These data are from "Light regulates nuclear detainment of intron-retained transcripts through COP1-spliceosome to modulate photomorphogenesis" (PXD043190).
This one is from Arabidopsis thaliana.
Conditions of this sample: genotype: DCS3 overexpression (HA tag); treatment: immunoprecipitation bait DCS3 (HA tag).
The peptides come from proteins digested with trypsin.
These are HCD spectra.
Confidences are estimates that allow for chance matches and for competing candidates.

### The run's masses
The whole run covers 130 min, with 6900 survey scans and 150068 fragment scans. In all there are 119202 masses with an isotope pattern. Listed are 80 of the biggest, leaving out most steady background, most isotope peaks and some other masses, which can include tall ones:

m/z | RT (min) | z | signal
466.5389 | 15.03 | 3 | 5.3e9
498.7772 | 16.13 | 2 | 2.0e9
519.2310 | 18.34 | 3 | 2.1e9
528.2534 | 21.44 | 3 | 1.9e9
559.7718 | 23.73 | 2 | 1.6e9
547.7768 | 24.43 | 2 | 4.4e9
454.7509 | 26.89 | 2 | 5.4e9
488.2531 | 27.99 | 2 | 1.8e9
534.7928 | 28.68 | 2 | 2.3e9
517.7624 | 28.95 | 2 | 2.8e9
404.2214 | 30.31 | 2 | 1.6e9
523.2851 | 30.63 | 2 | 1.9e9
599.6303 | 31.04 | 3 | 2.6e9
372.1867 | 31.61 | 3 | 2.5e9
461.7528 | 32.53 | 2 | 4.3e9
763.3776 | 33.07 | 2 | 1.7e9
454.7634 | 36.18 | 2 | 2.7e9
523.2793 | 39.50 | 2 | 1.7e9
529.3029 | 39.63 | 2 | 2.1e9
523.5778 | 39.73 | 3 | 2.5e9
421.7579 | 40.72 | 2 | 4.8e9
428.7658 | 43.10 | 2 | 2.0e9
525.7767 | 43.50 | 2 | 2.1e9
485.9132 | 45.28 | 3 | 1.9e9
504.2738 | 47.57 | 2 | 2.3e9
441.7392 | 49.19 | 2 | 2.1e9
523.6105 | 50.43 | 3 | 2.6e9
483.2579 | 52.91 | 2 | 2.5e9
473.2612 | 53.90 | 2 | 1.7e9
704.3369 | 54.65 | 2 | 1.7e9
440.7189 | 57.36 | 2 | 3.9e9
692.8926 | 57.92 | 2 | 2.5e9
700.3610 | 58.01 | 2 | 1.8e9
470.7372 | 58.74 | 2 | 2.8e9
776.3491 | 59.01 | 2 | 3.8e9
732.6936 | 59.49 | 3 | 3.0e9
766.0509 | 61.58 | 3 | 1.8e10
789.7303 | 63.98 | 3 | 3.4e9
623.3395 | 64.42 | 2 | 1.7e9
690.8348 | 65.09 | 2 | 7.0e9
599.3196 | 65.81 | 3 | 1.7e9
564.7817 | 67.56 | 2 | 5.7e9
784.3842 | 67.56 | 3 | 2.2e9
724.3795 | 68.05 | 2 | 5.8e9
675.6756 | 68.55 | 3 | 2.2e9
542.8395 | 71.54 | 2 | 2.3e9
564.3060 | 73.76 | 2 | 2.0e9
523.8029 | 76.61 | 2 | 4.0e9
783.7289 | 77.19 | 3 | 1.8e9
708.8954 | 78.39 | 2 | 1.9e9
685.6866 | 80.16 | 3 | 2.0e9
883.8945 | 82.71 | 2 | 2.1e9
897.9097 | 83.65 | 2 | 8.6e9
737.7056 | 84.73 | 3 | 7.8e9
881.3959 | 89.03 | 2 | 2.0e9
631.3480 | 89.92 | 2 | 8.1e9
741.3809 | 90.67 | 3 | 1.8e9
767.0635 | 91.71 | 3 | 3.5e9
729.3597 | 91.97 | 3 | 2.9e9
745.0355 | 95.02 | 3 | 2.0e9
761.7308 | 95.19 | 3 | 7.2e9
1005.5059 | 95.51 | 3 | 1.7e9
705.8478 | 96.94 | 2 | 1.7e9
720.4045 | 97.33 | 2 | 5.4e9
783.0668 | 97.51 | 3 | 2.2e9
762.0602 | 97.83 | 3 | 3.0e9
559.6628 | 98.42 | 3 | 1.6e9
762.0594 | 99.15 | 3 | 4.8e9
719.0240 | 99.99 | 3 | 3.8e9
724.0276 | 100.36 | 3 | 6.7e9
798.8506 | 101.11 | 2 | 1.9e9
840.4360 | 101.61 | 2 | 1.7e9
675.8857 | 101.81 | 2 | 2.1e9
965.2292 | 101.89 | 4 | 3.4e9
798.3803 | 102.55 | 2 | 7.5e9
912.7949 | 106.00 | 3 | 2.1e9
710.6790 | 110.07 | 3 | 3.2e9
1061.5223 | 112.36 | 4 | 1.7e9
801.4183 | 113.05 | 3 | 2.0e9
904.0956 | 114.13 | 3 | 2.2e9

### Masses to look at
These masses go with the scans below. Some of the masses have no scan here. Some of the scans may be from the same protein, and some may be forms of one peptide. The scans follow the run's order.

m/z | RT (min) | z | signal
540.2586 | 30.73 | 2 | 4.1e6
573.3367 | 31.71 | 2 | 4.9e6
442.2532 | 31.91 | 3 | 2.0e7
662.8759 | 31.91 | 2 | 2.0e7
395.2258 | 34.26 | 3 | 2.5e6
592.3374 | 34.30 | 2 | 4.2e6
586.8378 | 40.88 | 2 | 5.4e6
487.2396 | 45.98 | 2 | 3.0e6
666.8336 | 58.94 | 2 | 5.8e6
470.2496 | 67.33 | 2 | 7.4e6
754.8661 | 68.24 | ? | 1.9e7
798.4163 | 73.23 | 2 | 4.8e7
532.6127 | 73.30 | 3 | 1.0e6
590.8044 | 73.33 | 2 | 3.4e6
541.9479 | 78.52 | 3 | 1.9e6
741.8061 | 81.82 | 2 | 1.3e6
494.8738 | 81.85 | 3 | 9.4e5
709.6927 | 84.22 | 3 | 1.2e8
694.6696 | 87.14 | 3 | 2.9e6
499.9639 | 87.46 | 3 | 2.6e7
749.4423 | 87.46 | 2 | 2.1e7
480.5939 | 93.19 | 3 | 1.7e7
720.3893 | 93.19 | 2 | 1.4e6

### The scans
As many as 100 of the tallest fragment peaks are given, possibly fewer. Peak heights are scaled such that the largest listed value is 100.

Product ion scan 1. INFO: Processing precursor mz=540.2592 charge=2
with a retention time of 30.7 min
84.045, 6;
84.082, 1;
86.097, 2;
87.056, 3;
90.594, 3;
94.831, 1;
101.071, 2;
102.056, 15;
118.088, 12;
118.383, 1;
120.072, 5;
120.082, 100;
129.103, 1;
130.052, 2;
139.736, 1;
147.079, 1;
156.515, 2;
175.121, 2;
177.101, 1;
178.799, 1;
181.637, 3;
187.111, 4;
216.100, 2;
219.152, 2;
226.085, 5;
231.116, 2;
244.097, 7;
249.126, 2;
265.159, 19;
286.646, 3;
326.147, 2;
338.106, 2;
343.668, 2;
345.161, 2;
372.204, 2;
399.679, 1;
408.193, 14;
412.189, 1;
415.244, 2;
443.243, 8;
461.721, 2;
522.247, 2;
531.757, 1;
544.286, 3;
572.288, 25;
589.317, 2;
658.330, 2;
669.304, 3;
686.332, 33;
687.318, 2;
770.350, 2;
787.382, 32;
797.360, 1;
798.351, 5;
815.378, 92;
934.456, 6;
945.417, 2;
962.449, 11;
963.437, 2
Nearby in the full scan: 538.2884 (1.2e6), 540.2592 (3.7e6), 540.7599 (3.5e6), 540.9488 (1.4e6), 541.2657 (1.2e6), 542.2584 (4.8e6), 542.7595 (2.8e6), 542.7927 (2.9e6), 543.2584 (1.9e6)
Best match: RTNAENEFV
Match probability: 99%
Could also be: none
Peaks accounted for: immonium E-H2O at 84.045; immonium N at 87.056; immonium E at 102.056; y(1) at 118.088; immonium F at 120.082; internal TN at 216.100; internal EN-H2O at 226.085; internal EN at 244.097; y(2) at 265.159; b(5)++ at 286.646; b(6)++ at 343.668; b(3) at 372.204; b(7)-NH3++ at 399.679; b(7)++ at 408.193; a(4) at 415.244; b(4) at 443.243; prec-NH3++ at 531.757; b(5) at 572.288; b(6)-NH3 at 669.304; b(6) at 686.332; a(7) at 787.382; b(7)-H2O at 797.360; b(7)-NH3 at 798.351; b(7) at 815.378; a(8) at 934.456; b(8)-NH3 at 945.417; b(8) at 962.449

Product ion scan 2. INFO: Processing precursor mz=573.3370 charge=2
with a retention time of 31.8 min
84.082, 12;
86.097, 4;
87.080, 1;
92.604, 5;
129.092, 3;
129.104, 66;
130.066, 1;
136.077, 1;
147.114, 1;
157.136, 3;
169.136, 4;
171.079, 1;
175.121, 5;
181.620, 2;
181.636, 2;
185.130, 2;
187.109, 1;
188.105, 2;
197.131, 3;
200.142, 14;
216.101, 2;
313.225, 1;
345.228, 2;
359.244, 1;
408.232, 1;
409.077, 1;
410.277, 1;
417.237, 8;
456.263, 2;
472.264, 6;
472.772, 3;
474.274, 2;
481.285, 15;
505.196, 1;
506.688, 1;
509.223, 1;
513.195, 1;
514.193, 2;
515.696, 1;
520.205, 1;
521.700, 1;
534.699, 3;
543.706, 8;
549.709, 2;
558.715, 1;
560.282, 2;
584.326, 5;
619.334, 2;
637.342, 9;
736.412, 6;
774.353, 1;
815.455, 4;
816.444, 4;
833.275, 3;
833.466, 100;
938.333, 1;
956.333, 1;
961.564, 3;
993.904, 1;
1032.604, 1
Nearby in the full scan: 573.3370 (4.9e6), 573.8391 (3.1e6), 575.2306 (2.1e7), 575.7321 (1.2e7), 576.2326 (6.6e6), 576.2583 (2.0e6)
Best match: LAKPVYEAVR
Match probability: 99%
Could also be: none
Peaks accounted for: immonium K-NH3 at 84.082; immonium L/I at 86.097; immonium Y at 136.077; a(2) at 157.136; internal PV-CO at 169.136; y(1) at 175.121; b(2) at 185.130; internal PV at 197.131; internal AK at 200.142; b(3) at 313.225; y(3) at 345.228; y(7)-H2O++ at 408.232; b(4) at 410.277; y(7)++ at 417.237; y(4)-H2O at 456.263; y(8)-NH3++ at 472.772; y(4) at 474.274; y(8)++ at 481.285; internal PVYEA at 560.282; y(5)-H2O at 619.334; y(5) at 637.342; y(6) at 736.412; y(7)-H2O at 815.455; y(7)-NH3 at 816.444; y(7) at 833.466; y(8) at 961.564; y(9) at 1032.604

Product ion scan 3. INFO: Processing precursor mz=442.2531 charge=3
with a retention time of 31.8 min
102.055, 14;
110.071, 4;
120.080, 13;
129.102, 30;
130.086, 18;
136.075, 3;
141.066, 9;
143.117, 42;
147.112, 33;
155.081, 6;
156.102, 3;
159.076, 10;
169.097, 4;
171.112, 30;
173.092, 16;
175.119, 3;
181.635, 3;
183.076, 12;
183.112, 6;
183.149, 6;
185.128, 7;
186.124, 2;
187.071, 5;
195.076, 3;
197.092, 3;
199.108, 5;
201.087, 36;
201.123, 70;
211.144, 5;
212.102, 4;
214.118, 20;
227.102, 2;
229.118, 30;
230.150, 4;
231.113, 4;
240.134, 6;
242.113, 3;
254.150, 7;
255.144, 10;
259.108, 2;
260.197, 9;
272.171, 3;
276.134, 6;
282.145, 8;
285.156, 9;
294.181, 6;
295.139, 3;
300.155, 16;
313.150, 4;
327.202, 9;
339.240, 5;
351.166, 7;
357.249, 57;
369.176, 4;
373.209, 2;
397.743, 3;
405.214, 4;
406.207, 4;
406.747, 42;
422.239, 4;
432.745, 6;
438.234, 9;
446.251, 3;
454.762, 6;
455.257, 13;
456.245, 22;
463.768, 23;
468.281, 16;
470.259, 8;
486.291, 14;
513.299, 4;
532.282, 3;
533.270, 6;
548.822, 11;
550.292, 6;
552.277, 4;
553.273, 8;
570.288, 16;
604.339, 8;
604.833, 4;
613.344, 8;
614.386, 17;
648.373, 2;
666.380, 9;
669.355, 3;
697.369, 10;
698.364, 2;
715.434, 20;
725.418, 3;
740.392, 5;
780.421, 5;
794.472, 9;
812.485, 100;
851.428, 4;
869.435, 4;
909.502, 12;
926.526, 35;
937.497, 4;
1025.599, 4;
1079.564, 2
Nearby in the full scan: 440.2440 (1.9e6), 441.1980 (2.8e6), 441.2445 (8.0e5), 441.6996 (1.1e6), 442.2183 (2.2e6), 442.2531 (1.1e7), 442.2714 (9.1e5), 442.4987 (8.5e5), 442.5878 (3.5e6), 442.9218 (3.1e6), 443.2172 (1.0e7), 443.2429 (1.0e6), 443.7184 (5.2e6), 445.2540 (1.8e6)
Best match: VEAVNPTKEPLK
Match probability: 99%
Could also be: none
Peaks accounted for: immonium E at 102.055; y(1)-H2O at 129.102; y(1)-NH3 at 130.086; internal AV-CO at 143.117; y(1) at 147.112; internal AV at 171.112; internal EA-CO at 173.092; internal EA-H2O at 183.076; internal PL-CO at 183.149; internal VN-CO at 186.124; internal PT at 199.108; internal EA at 201.087; a(2) at 201.123; internal PL at 211.144; internal NP at 212.102; internal VN at 214.118; internal EP at 227.102; b(2) at 229.118; internal TK at 230.150; y(2) at 260.197; b(3)-H2O at 282.145; internal AVN at 285.156; internal NPT-H2O at 295.139; b(3) at 300.155; internal NPT at 313.150; internal PTK at 327.202; y(3)-H2O at 339.240; y(3) at 357.249; y(7)-H2O++ at 397.743; y(7)++ at 406.747; y(8)-H2O++ at 454.762; y(8)-NH3++ at 455.257; internal PTKE at 456.245; y(8)++ at 463.768; y(4)-H2O at 468.281; y(4) at 486.291; y(9)++ at 513.299; y(10)++ at 548.822; y(11)-H2O++ at 604.339; y(11)-NH3++ at 604.833; y(11)++ at 613.344; y(5) at 614.386; internal PTKEPL at 666.380; y(6) at 715.434; y(7)-H2O at 794.472; y(7) at 812.485; y(8)-NH3 at 909.502; y(8) at 926.526; y(9) at 1025.599

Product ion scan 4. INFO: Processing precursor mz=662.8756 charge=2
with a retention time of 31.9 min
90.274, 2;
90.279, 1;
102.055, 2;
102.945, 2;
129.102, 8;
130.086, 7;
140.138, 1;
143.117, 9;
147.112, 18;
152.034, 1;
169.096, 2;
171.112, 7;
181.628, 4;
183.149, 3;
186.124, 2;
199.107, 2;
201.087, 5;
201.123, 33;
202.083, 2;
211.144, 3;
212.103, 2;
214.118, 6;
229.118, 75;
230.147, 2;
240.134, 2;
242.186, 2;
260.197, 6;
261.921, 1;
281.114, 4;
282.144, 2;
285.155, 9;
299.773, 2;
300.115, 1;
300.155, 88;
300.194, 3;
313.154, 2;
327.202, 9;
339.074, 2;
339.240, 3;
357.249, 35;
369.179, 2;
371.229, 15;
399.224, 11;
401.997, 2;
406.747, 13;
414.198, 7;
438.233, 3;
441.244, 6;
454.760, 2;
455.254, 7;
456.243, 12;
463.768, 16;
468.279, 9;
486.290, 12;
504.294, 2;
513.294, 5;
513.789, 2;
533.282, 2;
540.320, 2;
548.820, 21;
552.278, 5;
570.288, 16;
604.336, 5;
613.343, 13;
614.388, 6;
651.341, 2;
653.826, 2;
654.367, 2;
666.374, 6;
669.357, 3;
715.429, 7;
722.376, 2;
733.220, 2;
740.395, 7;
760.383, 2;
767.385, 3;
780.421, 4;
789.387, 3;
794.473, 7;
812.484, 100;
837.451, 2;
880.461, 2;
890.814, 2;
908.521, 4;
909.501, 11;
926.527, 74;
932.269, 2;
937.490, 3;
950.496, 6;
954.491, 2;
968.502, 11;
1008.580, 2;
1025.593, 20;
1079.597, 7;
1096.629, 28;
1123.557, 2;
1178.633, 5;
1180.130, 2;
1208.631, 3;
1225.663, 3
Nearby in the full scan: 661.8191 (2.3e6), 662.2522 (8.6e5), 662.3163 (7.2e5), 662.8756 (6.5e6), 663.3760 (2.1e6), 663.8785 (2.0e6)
Same neutral mass as scan 3, at another charge and at about the same time. Shared peaks include that scan's y(6), y(7), y(7)++, y(8), y(8)++, y(9), y(10)++ and y(11)++.
Best match: VEAVNPTKEPLK
Match probability: 99%
Could also be: none
Peaks accounted for: immonium E at 102.055; y(1)-H2O at 129.102; y(1)-NH3 at 130.086; internal AV-CO at 143.117; y(1) at 147.112; internal AV at 171.112; internal PL-CO at 183.149; internal VN-CO at 186.124; internal PT at 199.107; internal EA at 201.087; a(2) at 201.123; internal PL at 211.144; internal NP at 212.103; internal VN at 214.118; b(2) at 229.118; internal TK at 230.147; y(2)-H2O at 242.186; y(2) at 260.197; b(3)-H2O at 282.144; internal AVN at 285.155; b(3) at 300.155; internal PTK at 327.202; y(3)-H2O at 339.240; y(3) at 357.249; a(4) at 371.229; b(4) at 399.224; y(7)++ at 406.747; internal EAVN at 414.198; internal NPTK at 441.244; y(8)-H2O++ at 454.760; y(8)-NH3++ at 455.254; internal PTKE at 456.243; y(8)++ at 463.768; y(4)-H2O at 468.279; y(4) at 486.290; y(9)-H2O++ at 504.294; b(10)++ at 533.282; y(10)++ at 548.820; y(11)-H2O++ at 604.336; y(11)++ at 613.343; y(5) at 614.388; prec-NH3++ at 654.367; y(6) at 715.429; y(7)-H2O at 794.473; y(7) at 812.484; y(8)-H2O at 908.521; y(8)-NH3 at 909.501; y(8) at 926.527; b(9)-H2O at 950.496; b(9) at 968.502; y(9)-NH3 at 1008.580; y(9) at 1025.593; y(10)-NH3 at 1079.597; y(10) at 1096.629; b(11) at 1178.633; y(11) at 1225.663

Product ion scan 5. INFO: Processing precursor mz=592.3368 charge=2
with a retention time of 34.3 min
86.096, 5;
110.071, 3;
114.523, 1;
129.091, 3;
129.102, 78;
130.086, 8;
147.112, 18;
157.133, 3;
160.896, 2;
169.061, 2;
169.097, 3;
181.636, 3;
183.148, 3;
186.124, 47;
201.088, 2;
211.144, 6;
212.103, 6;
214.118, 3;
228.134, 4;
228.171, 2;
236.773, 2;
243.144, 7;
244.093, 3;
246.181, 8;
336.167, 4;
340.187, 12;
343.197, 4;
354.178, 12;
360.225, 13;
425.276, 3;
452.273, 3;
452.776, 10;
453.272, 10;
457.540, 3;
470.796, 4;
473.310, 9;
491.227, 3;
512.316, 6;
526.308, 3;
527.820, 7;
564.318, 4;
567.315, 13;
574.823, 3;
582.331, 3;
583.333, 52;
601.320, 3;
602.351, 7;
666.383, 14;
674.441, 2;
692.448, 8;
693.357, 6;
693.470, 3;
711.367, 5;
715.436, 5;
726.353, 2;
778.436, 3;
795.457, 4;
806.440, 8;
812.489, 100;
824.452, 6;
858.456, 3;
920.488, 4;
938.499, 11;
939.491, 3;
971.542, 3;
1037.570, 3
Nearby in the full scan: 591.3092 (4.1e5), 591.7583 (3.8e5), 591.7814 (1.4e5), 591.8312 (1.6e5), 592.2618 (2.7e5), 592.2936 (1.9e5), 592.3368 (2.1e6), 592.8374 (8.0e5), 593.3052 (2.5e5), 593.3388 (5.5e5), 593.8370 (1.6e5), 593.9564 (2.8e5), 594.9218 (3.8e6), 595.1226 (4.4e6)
Best match: EGGKPLEINVK
Match probability: 99%
Could also be: none
Peaks accounted for: immonium L/I at 86.096; y(1)-H2O at 129.102; y(1)-NH3 at 130.086; y(1) at 147.112; b(2)-H2O at 169.061; internal PL-CO at 183.148; internal GK at 186.124; internal PL at 211.144; internal NV at 214.118; internal IN at 228.134; y(2)-H2O at 228.171; internal GGK at 243.144; b(3) at 244.093; y(2) at 246.181; internal PLE at 340.187; y(3)-NH3 at 343.197; b(4)-H2O at 354.178; y(3) at 360.225; internal PLEI at 453.272; y(8)++ at 470.796; y(4) at 473.310; y(10)++ at 527.820; b(6)-H2O at 564.318; internal PLEIN at 567.315; b(6) at 582.331; prec-H2O++ at 583.333; y(5) at 602.351; internal PLEINV at 666.383; b(7)-H2O at 693.357; b(7) at 711.367; y(6) at 715.436; y(7)-NH3 at 795.457; b(8)-H2O at 806.440; y(7) at 812.489; b(8) at 824.452; b(9)-H2O at 920.488; b(9) at 938.499; b(10) at 1037.570

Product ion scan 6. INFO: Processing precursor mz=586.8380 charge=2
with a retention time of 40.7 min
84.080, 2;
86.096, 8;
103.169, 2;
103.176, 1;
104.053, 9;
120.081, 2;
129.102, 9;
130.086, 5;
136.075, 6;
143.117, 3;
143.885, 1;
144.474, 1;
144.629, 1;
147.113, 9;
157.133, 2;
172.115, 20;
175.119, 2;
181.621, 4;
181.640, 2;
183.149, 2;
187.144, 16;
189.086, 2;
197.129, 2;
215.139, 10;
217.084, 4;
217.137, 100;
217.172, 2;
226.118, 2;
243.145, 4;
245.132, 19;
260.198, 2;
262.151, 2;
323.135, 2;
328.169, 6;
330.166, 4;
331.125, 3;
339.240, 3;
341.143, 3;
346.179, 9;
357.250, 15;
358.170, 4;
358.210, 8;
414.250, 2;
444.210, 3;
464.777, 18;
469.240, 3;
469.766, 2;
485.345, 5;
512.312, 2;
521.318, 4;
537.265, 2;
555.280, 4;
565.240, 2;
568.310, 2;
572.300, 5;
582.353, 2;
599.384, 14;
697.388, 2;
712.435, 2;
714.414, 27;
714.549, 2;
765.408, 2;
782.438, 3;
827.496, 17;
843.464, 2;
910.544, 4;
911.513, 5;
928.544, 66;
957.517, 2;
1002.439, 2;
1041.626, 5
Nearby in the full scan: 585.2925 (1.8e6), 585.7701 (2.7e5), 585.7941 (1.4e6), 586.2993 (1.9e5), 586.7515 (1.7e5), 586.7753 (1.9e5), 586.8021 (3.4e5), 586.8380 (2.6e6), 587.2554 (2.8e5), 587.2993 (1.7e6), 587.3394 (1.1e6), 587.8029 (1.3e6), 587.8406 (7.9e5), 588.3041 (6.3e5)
Best match: MITIDNKPIK
Match probability: 99%
Could also be: none
Peaks accounted for: immonium K-NH3 at 84.080; immonium L/I at 86.096; immonium M at 104.053; y(1)-H2O at 129.102; y(1)-NH3 at 130.086; y(1) at 147.113; internal IT-CO at 187.144; internal IT-H2O at 197.129; internal IT at 215.139; a(2) at 217.137; internal NK at 243.145; b(2) at 245.132; y(2) at 260.198; b(3)-H2O at 328.169; internal TID at 330.166; y(3)-H2O at 339.240; b(3) at 346.179; y(3) at 357.250; internal DNK at 358.170; y(7)++ at 414.250; internal TIDN at 444.210; y(8)++ at 464.777; y(4) at 485.345; y(9)-H2O++ at 512.312; y(9)++ at 521.318; y(5) at 599.384; y(6)-NH3 at 697.388; y(6) at 714.414; y(7) at 827.496; y(8)-NH3 at 911.513; y(8) at 928.544; y(9) at 1041.626

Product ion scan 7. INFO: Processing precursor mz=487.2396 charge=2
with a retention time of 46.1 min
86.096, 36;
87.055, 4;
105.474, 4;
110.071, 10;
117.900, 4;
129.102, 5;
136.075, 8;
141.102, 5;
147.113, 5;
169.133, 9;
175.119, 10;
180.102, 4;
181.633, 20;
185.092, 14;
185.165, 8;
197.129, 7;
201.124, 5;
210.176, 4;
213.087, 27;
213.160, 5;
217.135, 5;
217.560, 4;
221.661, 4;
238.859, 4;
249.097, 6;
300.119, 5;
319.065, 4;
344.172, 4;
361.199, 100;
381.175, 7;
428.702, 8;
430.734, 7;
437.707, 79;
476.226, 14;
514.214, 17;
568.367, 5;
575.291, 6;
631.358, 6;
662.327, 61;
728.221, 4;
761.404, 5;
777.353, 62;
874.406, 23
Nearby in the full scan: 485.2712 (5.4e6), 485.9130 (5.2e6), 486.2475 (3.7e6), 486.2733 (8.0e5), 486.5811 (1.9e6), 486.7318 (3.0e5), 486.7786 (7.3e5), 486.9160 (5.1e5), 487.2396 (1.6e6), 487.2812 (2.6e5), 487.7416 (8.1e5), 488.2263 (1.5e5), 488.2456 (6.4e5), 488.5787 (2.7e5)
Best match: VPDSVDWR
Match probability: 99%
Could also be: none
Peaks accounted for: a(2) at 169.133; y(1) at 175.119; internal PD-CO at 185.092; b(2) at 197.129; internal PD at 213.087; internal PDS at 300.119; y(2)-NH3 at 344.172; y(2) at 361.199; b(4)-H2O at 381.175; y(7)-H2O++ at 428.702; y(7)++ at 437.707; y(3) at 476.226; internal PDSVD at 514.214; y(4) at 575.291; y(5) at 662.327; y(6) at 777.353; y(7) at 874.406

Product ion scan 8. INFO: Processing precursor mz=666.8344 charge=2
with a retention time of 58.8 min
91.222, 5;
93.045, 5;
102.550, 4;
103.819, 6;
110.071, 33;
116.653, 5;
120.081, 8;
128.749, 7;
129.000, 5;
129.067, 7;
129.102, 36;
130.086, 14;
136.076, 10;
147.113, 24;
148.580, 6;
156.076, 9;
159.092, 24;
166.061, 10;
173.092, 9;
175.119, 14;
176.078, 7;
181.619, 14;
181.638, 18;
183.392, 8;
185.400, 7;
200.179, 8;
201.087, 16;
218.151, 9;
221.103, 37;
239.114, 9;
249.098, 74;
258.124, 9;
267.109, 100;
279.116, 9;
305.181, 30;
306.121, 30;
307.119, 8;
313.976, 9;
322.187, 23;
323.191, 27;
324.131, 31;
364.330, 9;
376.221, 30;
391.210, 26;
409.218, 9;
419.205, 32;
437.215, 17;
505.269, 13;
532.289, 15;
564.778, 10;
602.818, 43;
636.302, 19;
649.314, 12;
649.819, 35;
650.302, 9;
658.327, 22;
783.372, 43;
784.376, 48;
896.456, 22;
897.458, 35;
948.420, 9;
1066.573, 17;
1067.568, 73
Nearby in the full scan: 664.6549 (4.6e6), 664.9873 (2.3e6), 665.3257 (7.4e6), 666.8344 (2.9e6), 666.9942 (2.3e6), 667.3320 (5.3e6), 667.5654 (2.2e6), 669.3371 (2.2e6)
Best match: EHGLIFMEASAK
Match probability: 99%
Could also be: none
Peaks accounted for: immonium H at 110.071; immonium F at 120.081; y(1)-H2O at 129.102; y(1)-NH3 at 130.086; y(1) at 147.113; internal EA-CO at 173.092; internal EA at 201.087; y(2) at 218.151; a(2) at 239.114; b(2)-H2O at 249.098; b(2) at 267.109; internal FM at 279.116; y(3) at 305.181; b(3)-H2O at 306.121; b(3) at 324.131; y(4) at 376.221; a(4) at 409.218; b(4)-H2O at 419.205; b(4) at 437.215; y(5) at 505.269; b(5)-H2O at 532.289; y(6) at 636.302; prec-NH3++ at 658.327; y(7) at 783.372; y(8) at 896.456; y(10) at 1066.573

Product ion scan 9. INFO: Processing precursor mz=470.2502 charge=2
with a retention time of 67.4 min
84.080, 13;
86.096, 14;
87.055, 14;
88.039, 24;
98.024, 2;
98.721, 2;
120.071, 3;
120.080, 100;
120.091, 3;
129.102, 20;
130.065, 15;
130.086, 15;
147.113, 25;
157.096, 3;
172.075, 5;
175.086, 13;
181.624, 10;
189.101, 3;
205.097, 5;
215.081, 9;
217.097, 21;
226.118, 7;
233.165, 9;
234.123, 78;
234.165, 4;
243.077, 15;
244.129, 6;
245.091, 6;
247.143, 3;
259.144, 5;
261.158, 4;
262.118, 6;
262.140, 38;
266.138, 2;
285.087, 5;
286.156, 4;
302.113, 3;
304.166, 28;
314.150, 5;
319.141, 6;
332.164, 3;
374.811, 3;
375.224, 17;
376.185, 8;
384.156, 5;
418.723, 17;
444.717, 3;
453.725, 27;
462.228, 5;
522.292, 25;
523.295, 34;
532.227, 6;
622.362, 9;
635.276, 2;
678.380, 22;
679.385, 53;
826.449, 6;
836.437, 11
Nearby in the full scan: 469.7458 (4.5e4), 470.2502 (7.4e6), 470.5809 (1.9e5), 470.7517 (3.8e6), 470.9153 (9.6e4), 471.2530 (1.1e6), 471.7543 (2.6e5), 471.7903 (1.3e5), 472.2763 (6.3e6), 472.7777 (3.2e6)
Best match: NFGVFIDK
Match probability: 99%
Could also be: none
Peaks accounted for: immonium K-NH3 at 84.080; immonium L/I at 86.096; a(1) at 87.055; immonium D at 88.039; immonium F at 120.080; y(1)-H2O at 129.102; y(1)-NH3 at 130.086; y(1) at 147.113; internal GV at 157.096; internal FG at 205.097; internal FI-CO at 233.165; a(2) at 234.123; y(2)-H2O at 244.129; b(2)-NH3 at 245.091; internal VF at 247.143; internal FI at 261.158; b(2) at 262.118; y(2) at 262.140; b(3)-NH3 at 302.113; internal FGV at 304.166; b(3) at 319.141; y(3) at 375.224; internal FID at 376.185; y(4) at 522.292; y(6) at 678.380

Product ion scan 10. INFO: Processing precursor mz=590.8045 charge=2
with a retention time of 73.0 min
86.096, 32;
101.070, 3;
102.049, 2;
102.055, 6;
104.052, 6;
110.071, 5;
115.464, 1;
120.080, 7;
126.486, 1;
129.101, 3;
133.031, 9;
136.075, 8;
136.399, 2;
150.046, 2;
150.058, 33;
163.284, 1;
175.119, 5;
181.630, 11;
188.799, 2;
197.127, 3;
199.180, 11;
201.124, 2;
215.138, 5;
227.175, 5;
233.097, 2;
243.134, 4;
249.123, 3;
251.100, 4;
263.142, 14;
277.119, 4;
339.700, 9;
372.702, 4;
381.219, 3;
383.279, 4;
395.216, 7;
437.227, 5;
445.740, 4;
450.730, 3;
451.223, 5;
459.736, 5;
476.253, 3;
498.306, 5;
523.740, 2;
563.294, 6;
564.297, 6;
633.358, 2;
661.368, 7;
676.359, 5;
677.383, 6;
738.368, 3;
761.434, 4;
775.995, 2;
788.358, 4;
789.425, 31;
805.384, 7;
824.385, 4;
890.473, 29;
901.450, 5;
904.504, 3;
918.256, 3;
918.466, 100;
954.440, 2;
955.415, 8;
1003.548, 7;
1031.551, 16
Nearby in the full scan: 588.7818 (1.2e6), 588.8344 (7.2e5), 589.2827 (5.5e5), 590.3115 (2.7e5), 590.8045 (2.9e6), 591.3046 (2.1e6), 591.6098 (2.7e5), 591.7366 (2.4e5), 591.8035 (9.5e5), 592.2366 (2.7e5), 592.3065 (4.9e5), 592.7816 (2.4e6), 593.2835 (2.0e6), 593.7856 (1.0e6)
Best match: LLRDYQELM
Match probability: 99%
Could also be: none
Peaks accounted for: immonium L/I at 86.096; immonium Q at 101.070; immonium E at 102.055; immonium M at 104.052; immonium Y at 136.075; y(1) at 150.058; a(2) at 199.180; internal EL-CO at 215.138; b(2) at 227.175; internal EL at 243.134; y(2) at 263.142; b(3) at 383.279; b(6)++ at 395.216; b(7)-H2O++ at 450.730; b(7)-NH3++ at 451.223; b(7)++ at 459.736; b(4) at 498.306; b(5) at 661.368; a(6) at 761.434; b(6) at 789.425; a(7) at 890.473; b(7)-NH3 at 901.450; b(7) at 918.466; y(7) at 954.440; b(8) at 1031.551

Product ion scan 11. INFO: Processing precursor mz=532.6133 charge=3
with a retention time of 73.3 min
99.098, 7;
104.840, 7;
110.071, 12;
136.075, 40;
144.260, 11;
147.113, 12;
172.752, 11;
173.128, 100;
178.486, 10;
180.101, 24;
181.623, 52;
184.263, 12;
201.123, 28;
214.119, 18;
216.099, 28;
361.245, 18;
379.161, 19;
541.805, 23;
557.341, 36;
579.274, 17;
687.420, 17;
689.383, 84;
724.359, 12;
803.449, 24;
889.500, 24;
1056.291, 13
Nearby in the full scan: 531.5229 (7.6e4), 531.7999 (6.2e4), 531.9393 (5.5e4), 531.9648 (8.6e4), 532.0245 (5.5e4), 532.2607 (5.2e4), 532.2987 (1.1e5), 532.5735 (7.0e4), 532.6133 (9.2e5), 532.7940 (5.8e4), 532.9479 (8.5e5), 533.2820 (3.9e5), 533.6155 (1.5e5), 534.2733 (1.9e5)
Best match: SITNYQSINVDTLK
Match probability: 90%
Could also be: none
Peaks accounted for: immonium Y at 136.075; y(1) at 147.113; a(2) at 173.128; b(2) at 201.123; internal NV at 214.119; internal TN at 216.099; y(3) at 361.245; internal TNY at 379.161; b(5) at 579.274; y(6) at 689.383; y(8) at 889.500

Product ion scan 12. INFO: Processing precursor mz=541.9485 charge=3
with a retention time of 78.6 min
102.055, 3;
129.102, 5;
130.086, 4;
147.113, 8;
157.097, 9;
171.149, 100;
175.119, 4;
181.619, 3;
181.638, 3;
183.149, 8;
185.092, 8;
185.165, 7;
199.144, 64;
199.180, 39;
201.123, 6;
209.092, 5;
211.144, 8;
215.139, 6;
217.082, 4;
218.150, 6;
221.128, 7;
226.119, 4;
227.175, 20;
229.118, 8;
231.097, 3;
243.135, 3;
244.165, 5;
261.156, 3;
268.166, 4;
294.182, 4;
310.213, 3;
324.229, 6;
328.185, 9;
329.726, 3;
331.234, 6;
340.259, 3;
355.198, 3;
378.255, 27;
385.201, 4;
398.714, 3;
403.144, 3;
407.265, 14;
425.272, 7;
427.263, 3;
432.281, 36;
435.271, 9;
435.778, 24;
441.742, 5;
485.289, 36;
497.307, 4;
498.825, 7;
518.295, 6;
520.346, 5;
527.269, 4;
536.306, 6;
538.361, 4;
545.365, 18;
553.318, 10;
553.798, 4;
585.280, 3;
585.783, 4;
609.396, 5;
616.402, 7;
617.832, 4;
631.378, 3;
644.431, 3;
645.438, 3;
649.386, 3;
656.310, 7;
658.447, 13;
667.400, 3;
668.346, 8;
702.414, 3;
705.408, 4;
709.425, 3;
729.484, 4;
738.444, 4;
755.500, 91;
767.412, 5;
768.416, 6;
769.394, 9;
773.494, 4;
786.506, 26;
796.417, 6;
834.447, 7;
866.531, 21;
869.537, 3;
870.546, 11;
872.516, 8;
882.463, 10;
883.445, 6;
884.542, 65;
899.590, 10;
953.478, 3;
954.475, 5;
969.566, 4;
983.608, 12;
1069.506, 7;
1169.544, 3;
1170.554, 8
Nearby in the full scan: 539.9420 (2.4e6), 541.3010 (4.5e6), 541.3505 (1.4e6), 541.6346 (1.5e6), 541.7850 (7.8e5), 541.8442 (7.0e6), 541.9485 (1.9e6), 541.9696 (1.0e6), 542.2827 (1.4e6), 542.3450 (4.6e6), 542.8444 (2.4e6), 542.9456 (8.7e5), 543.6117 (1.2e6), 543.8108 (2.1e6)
Best match: EELEQLLLEHQSR
Match probability: 90%
Could also be: none
Peaks accounted for: a(1) at 102.055; y(1) at 175.119; a(2) at 231.097; y(6)++ at 385.201; y(7)++ at 441.742; y(4) at 527.269; y(9)-NH3++ at 553.798; y(10)-H2O++ at 617.832; y(5) at 656.310; y(6) at 769.394
Looks chimeric with: IIILTDADVDGAHIR, charge 3, m/z 541.30; its peaks: b(2) at 227.175; b(3) at 340.259; y(5) at 553.318; y(6) at 668.346; y(7) at 767.412; y(9) at 953.478

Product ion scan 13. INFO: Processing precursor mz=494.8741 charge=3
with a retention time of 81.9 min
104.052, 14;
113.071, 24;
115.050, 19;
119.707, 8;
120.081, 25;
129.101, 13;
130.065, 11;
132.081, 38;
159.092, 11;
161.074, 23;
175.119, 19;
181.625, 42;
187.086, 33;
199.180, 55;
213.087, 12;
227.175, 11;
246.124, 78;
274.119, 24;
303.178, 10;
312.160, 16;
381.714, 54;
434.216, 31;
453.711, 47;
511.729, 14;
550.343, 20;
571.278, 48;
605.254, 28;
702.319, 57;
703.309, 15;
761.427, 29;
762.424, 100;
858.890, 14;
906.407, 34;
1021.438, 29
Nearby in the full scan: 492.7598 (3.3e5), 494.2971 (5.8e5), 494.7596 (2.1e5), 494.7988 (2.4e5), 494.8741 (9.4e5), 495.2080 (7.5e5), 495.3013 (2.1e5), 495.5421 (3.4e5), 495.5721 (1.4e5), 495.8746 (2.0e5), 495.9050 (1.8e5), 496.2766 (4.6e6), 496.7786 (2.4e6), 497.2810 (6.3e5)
Best match: SWGMDGFMHMQR
Match probability: 99%
Could also be: none
Peaks accounted for: immonium M at 104.052; immonium F at 120.081; immonium W at 159.092; y(1) at 175.119; a(2) at 246.124; b(2) at 274.119; y(2) at 303.178; y(3) at 434.216; y(7)++ at 453.711; y(4) at 571.278; y(10)++ at 605.254; y(5) at 702.319; y(7) at 906.407; y(8) at 1021.438

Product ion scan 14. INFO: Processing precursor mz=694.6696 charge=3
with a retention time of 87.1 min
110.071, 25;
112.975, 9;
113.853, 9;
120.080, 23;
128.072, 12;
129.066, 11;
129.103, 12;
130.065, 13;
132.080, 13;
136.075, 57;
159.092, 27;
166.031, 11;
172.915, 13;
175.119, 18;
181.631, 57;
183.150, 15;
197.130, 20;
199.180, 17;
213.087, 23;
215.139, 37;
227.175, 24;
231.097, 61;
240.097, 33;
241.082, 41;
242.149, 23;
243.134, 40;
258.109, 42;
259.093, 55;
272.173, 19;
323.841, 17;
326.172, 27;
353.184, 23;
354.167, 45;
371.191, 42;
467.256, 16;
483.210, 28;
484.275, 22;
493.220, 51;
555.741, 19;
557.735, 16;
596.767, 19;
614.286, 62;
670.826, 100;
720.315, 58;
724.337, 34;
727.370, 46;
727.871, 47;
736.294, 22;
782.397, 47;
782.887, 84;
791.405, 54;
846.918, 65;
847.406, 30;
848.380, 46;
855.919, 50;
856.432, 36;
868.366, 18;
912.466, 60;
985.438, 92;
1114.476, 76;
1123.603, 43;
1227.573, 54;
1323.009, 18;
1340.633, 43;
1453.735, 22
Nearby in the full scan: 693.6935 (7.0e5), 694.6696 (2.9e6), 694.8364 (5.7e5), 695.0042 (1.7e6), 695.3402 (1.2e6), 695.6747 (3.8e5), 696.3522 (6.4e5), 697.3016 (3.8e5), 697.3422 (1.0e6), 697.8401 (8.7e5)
Compared with scan 12, the neutral mass is about 458.16 Da heavier. Moved by the same mass, divided by the ion's charge: that scan's y(4) to 985.438 (y(8) here), y(5) to 1114.476 (y(9) here), y(6) to 1227.573 (y(10) here), y(6)++ to 614.286 (y(10)++ here), y(7)++ to 670.826 (y(11)++ here).
Best match: EELEQLLLEHQSRDEDV
Match probability: 99%
Could also be: none
Peaks accounted for: immonium H at 110.071; internal LL-CO at 199.180; internal EL-CO at 215.139; internal LL at 227.175; a(2) at 231.097; internal EQ-H2O at 240.097; b(2)-H2O at 241.082; internal QL at 242.149; internal EL at 243.134; internal EQ at 258.109; b(2) at 259.093; internal LEQ-H2O at 353.184; b(3)-H2O at 354.167; internal LEQ at 371.191; b(4)-H2O at 483.210; internal LEQL at 484.275; y(8)++ at 493.220; y(9)++ at 557.735; y(10)++ at 614.286; y(11)++ at 670.826; y(6) at 720.315; y(12)++ at 727.370; y(12)++ iso1 at 727.871; y(13)-H2O++ at 782.397; y(13)-NH3++ at 782.887; y(13)++ at 791.405; y(14)-H2O++ at 846.918; y(14)-NH3++ at 847.406; y(7) at 848.380; y(14)++ at 855.919; y(15)++ at 912.466; y(8) at 985.438; y(9) at 1114.476; y(10) at 1227.573; y(11) at 1340.633; y(12) at 1453.735

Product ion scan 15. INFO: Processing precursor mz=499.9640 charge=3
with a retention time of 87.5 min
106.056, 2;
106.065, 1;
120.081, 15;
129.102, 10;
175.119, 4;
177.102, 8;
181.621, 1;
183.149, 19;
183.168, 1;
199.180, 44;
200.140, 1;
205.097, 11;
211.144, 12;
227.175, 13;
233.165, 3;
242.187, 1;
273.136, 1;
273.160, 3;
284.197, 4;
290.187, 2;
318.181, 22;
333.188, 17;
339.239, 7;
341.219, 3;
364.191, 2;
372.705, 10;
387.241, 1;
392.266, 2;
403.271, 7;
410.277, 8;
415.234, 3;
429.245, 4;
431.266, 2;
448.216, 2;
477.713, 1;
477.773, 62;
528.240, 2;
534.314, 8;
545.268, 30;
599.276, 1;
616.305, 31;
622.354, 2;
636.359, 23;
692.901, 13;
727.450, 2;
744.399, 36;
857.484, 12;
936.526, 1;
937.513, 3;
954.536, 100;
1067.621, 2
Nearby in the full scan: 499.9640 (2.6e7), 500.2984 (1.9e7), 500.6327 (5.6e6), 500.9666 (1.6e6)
Best match: ILGFIPIKAPDSAR
Match probability: 99%
Could also be: none
Peaks accounted for: immonium F at 120.081; y(1) at 175.119; internal GF-CO at 177.102; internal IP-CO at 183.149; a(2) at 199.180; internal KA at 200.140; internal GF at 205.097; internal IP at 211.144; b(2) at 227.175; internal IK at 242.187; y(5)++ at 273.136; b(3) at 284.197; internal LGF at 318.181; y(3) at 333.188; internal PIK at 339.239; y(7)-NH3++ at 364.191; y(7)++ at 372.705; a(4) at 403.271; internal PIKA at 410.277; internal GFIP at 415.234; y(8)++ at 429.245; b(4) at 431.266; y(4) at 448.216; y(9)++ at 477.773; y(5)-NH3 at 528.240; y(10)++ at 534.314; y(5) at 545.268; y(6)-NH3 at 599.276; y(6) at 616.305; internal PIKAPD at 622.354; y(12)++ at 636.359; y(13)++ at 692.901; y(7) at 744.399; y(8) at 857.484; y(9)-H2O at 936.526; y(9)-NH3 at 937.513; y(9) at 954.536; y(10) at 1067.621

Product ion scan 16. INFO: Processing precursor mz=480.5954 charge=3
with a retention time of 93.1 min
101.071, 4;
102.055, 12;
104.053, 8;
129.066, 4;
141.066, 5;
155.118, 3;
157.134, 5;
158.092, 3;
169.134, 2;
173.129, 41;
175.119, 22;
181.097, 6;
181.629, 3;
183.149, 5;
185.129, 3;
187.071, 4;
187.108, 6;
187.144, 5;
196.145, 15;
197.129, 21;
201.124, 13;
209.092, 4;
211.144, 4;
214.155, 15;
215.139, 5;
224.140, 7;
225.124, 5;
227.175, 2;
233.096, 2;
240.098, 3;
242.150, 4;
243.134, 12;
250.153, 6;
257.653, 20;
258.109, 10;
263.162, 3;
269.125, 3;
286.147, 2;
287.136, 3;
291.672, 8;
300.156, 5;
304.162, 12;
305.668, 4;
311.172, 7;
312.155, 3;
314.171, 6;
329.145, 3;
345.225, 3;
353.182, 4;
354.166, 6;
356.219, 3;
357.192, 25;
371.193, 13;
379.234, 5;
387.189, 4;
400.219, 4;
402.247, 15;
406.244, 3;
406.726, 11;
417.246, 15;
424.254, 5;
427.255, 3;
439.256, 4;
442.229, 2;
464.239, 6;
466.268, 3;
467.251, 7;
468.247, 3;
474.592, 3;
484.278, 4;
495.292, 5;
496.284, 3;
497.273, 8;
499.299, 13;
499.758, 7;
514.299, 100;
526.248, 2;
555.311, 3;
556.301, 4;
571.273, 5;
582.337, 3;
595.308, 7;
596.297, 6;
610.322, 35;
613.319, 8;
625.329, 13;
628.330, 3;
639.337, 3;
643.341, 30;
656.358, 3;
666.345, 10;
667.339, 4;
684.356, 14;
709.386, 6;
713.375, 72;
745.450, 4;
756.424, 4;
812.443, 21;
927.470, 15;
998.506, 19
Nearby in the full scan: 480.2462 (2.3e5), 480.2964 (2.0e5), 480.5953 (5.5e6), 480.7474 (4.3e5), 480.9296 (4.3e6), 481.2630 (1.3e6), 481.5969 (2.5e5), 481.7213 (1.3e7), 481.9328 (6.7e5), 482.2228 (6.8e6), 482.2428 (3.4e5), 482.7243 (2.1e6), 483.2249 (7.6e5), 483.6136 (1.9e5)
Best match: QELLEAIEPLER
Match probability: 99%
Could also be: none
Peaks accounted for: a(1) at 101.071; immonium E at 102.055; y(1)-NH3 at 158.092; y(1) at 175.119; b(2)-H2O at 240.098; y(4)++ at 257.653; b(2) at 258.109; y(2)-NH3 at 287.136; y(2) at 304.162; internal LEA at 314.171; b(3)-H2O at 353.182; b(3)-NH3 at 354.166; internal ELL at 356.219; b(3) at 371.193; y(3)-NH3 at 400.219; y(3) at 417.246; internal LLEA at 427.255; b(4)-H2O at 466.268; b(4)-NH3 at 467.251; prec-H2O+++ at 474.592; b(4) at 484.278; y(4)-H2O at 496.284; y(4)-NH3 at 497.273; y(4) at 514.299; b(5)-H2O at 595.308; b(5)-NH3 at 596.297; b(5) at 613.319; y(5)-H2O at 625.329; y(5) at 643.341; y(11)++ at 656.358; b(6)-H2O at 666.345; b(6) at 684.356; y(6) at 756.424

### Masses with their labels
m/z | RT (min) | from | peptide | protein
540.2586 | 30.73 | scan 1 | RTNAENEFV | KRT1 of Homo sapiens (or a close relative), a contaminant
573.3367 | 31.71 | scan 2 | LAKPVYEAVR | MOJ9.20
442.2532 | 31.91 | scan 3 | VEAVNPTKEPLK | PAP4 (or a close relative)
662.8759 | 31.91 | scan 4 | VEAVNPTKEPLK | PAP4 (or a close relative)
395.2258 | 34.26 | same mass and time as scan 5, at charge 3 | EGGKPLEINVK | PTC52
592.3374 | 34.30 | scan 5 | EGGKPLEINVK | PTC52
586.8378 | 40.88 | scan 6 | MITIDNKPIK | RABB1C
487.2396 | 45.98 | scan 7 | VPDSVDWR | XBCP3
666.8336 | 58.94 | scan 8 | EHGLIFMEASAK | RABB1C (or a close relative)
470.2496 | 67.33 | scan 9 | NFGVFIDK | PTC52
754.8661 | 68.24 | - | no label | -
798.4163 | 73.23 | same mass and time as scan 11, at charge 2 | SITNYQSINVDTLK | PAP4
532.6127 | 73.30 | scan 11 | SITNYQSINVDTLK | PAP4
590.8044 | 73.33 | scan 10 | LLRDYQELM | KRT1 of Homo sapiens (or a close relative), a contaminant
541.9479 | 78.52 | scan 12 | EELEQLLLEHQSR | At4g33625 (Q8GXK1)
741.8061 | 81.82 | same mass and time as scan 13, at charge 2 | SWGMDGFMHMQR | XBCP3
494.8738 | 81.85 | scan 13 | SWGMDGFMHMQR | XBCP3
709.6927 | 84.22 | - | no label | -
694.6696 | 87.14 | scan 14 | EELEQLLLEHQSRDEDV | At4g33625 (Q8GXK1)
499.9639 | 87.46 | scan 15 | ILGFIPIKAPDSAR | PAP4
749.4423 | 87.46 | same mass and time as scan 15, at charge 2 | ILGFIPIKAPDSAR | PAP4
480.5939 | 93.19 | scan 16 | QELLEAIEPLER | PAP4
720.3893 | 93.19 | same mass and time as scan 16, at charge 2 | QELLEAIEPLER | PAP4

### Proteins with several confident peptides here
- Scans 1 and 10: 2 peptides of Keratin, type II cytoskeletal 1 (KRT1, P04264, Homo sapiens), a common contaminant. These scans cover residues 277-285 and 461-469 of its 644 residues.
- Scans 3, 4, 11, 15 and 16: 4 peptides of Probable plastid-lipid-associated protein 4, chloroplastic (PAP4, Q9LU85). These scans cover residues 76-87, 106-117, 146-159 and 193-206 of its 242 residues. 1 of the peptides could also come from a close relative.
- Scans 5 and 9: 2 peptides of Protochlorophyllide-dependent translocon component 52, chloroplastic (PTC52, Q8W496). These scans cover residues 292-302 and 379-386 of its 559 residues.
- Scans 6 and 8: 2 peptides of Ras-related protein RABB1c (RABB1C, P92963). These scans cover residues 47-56 and 140-151 of its 211 residues. 1 of the peptides could also come from a close relative.
- Scans 7 and 13: 2 peptides of At1g09850 (XBCP3, Q0WVJ5). These scans cover residues 118-125 and 303-314 of its 437 residues.
- Scans 12 and 14: 2 peptides of At4g33625 (At4g33625, Q8GXK1). These scans cover residues 184-200 of its 200 residues.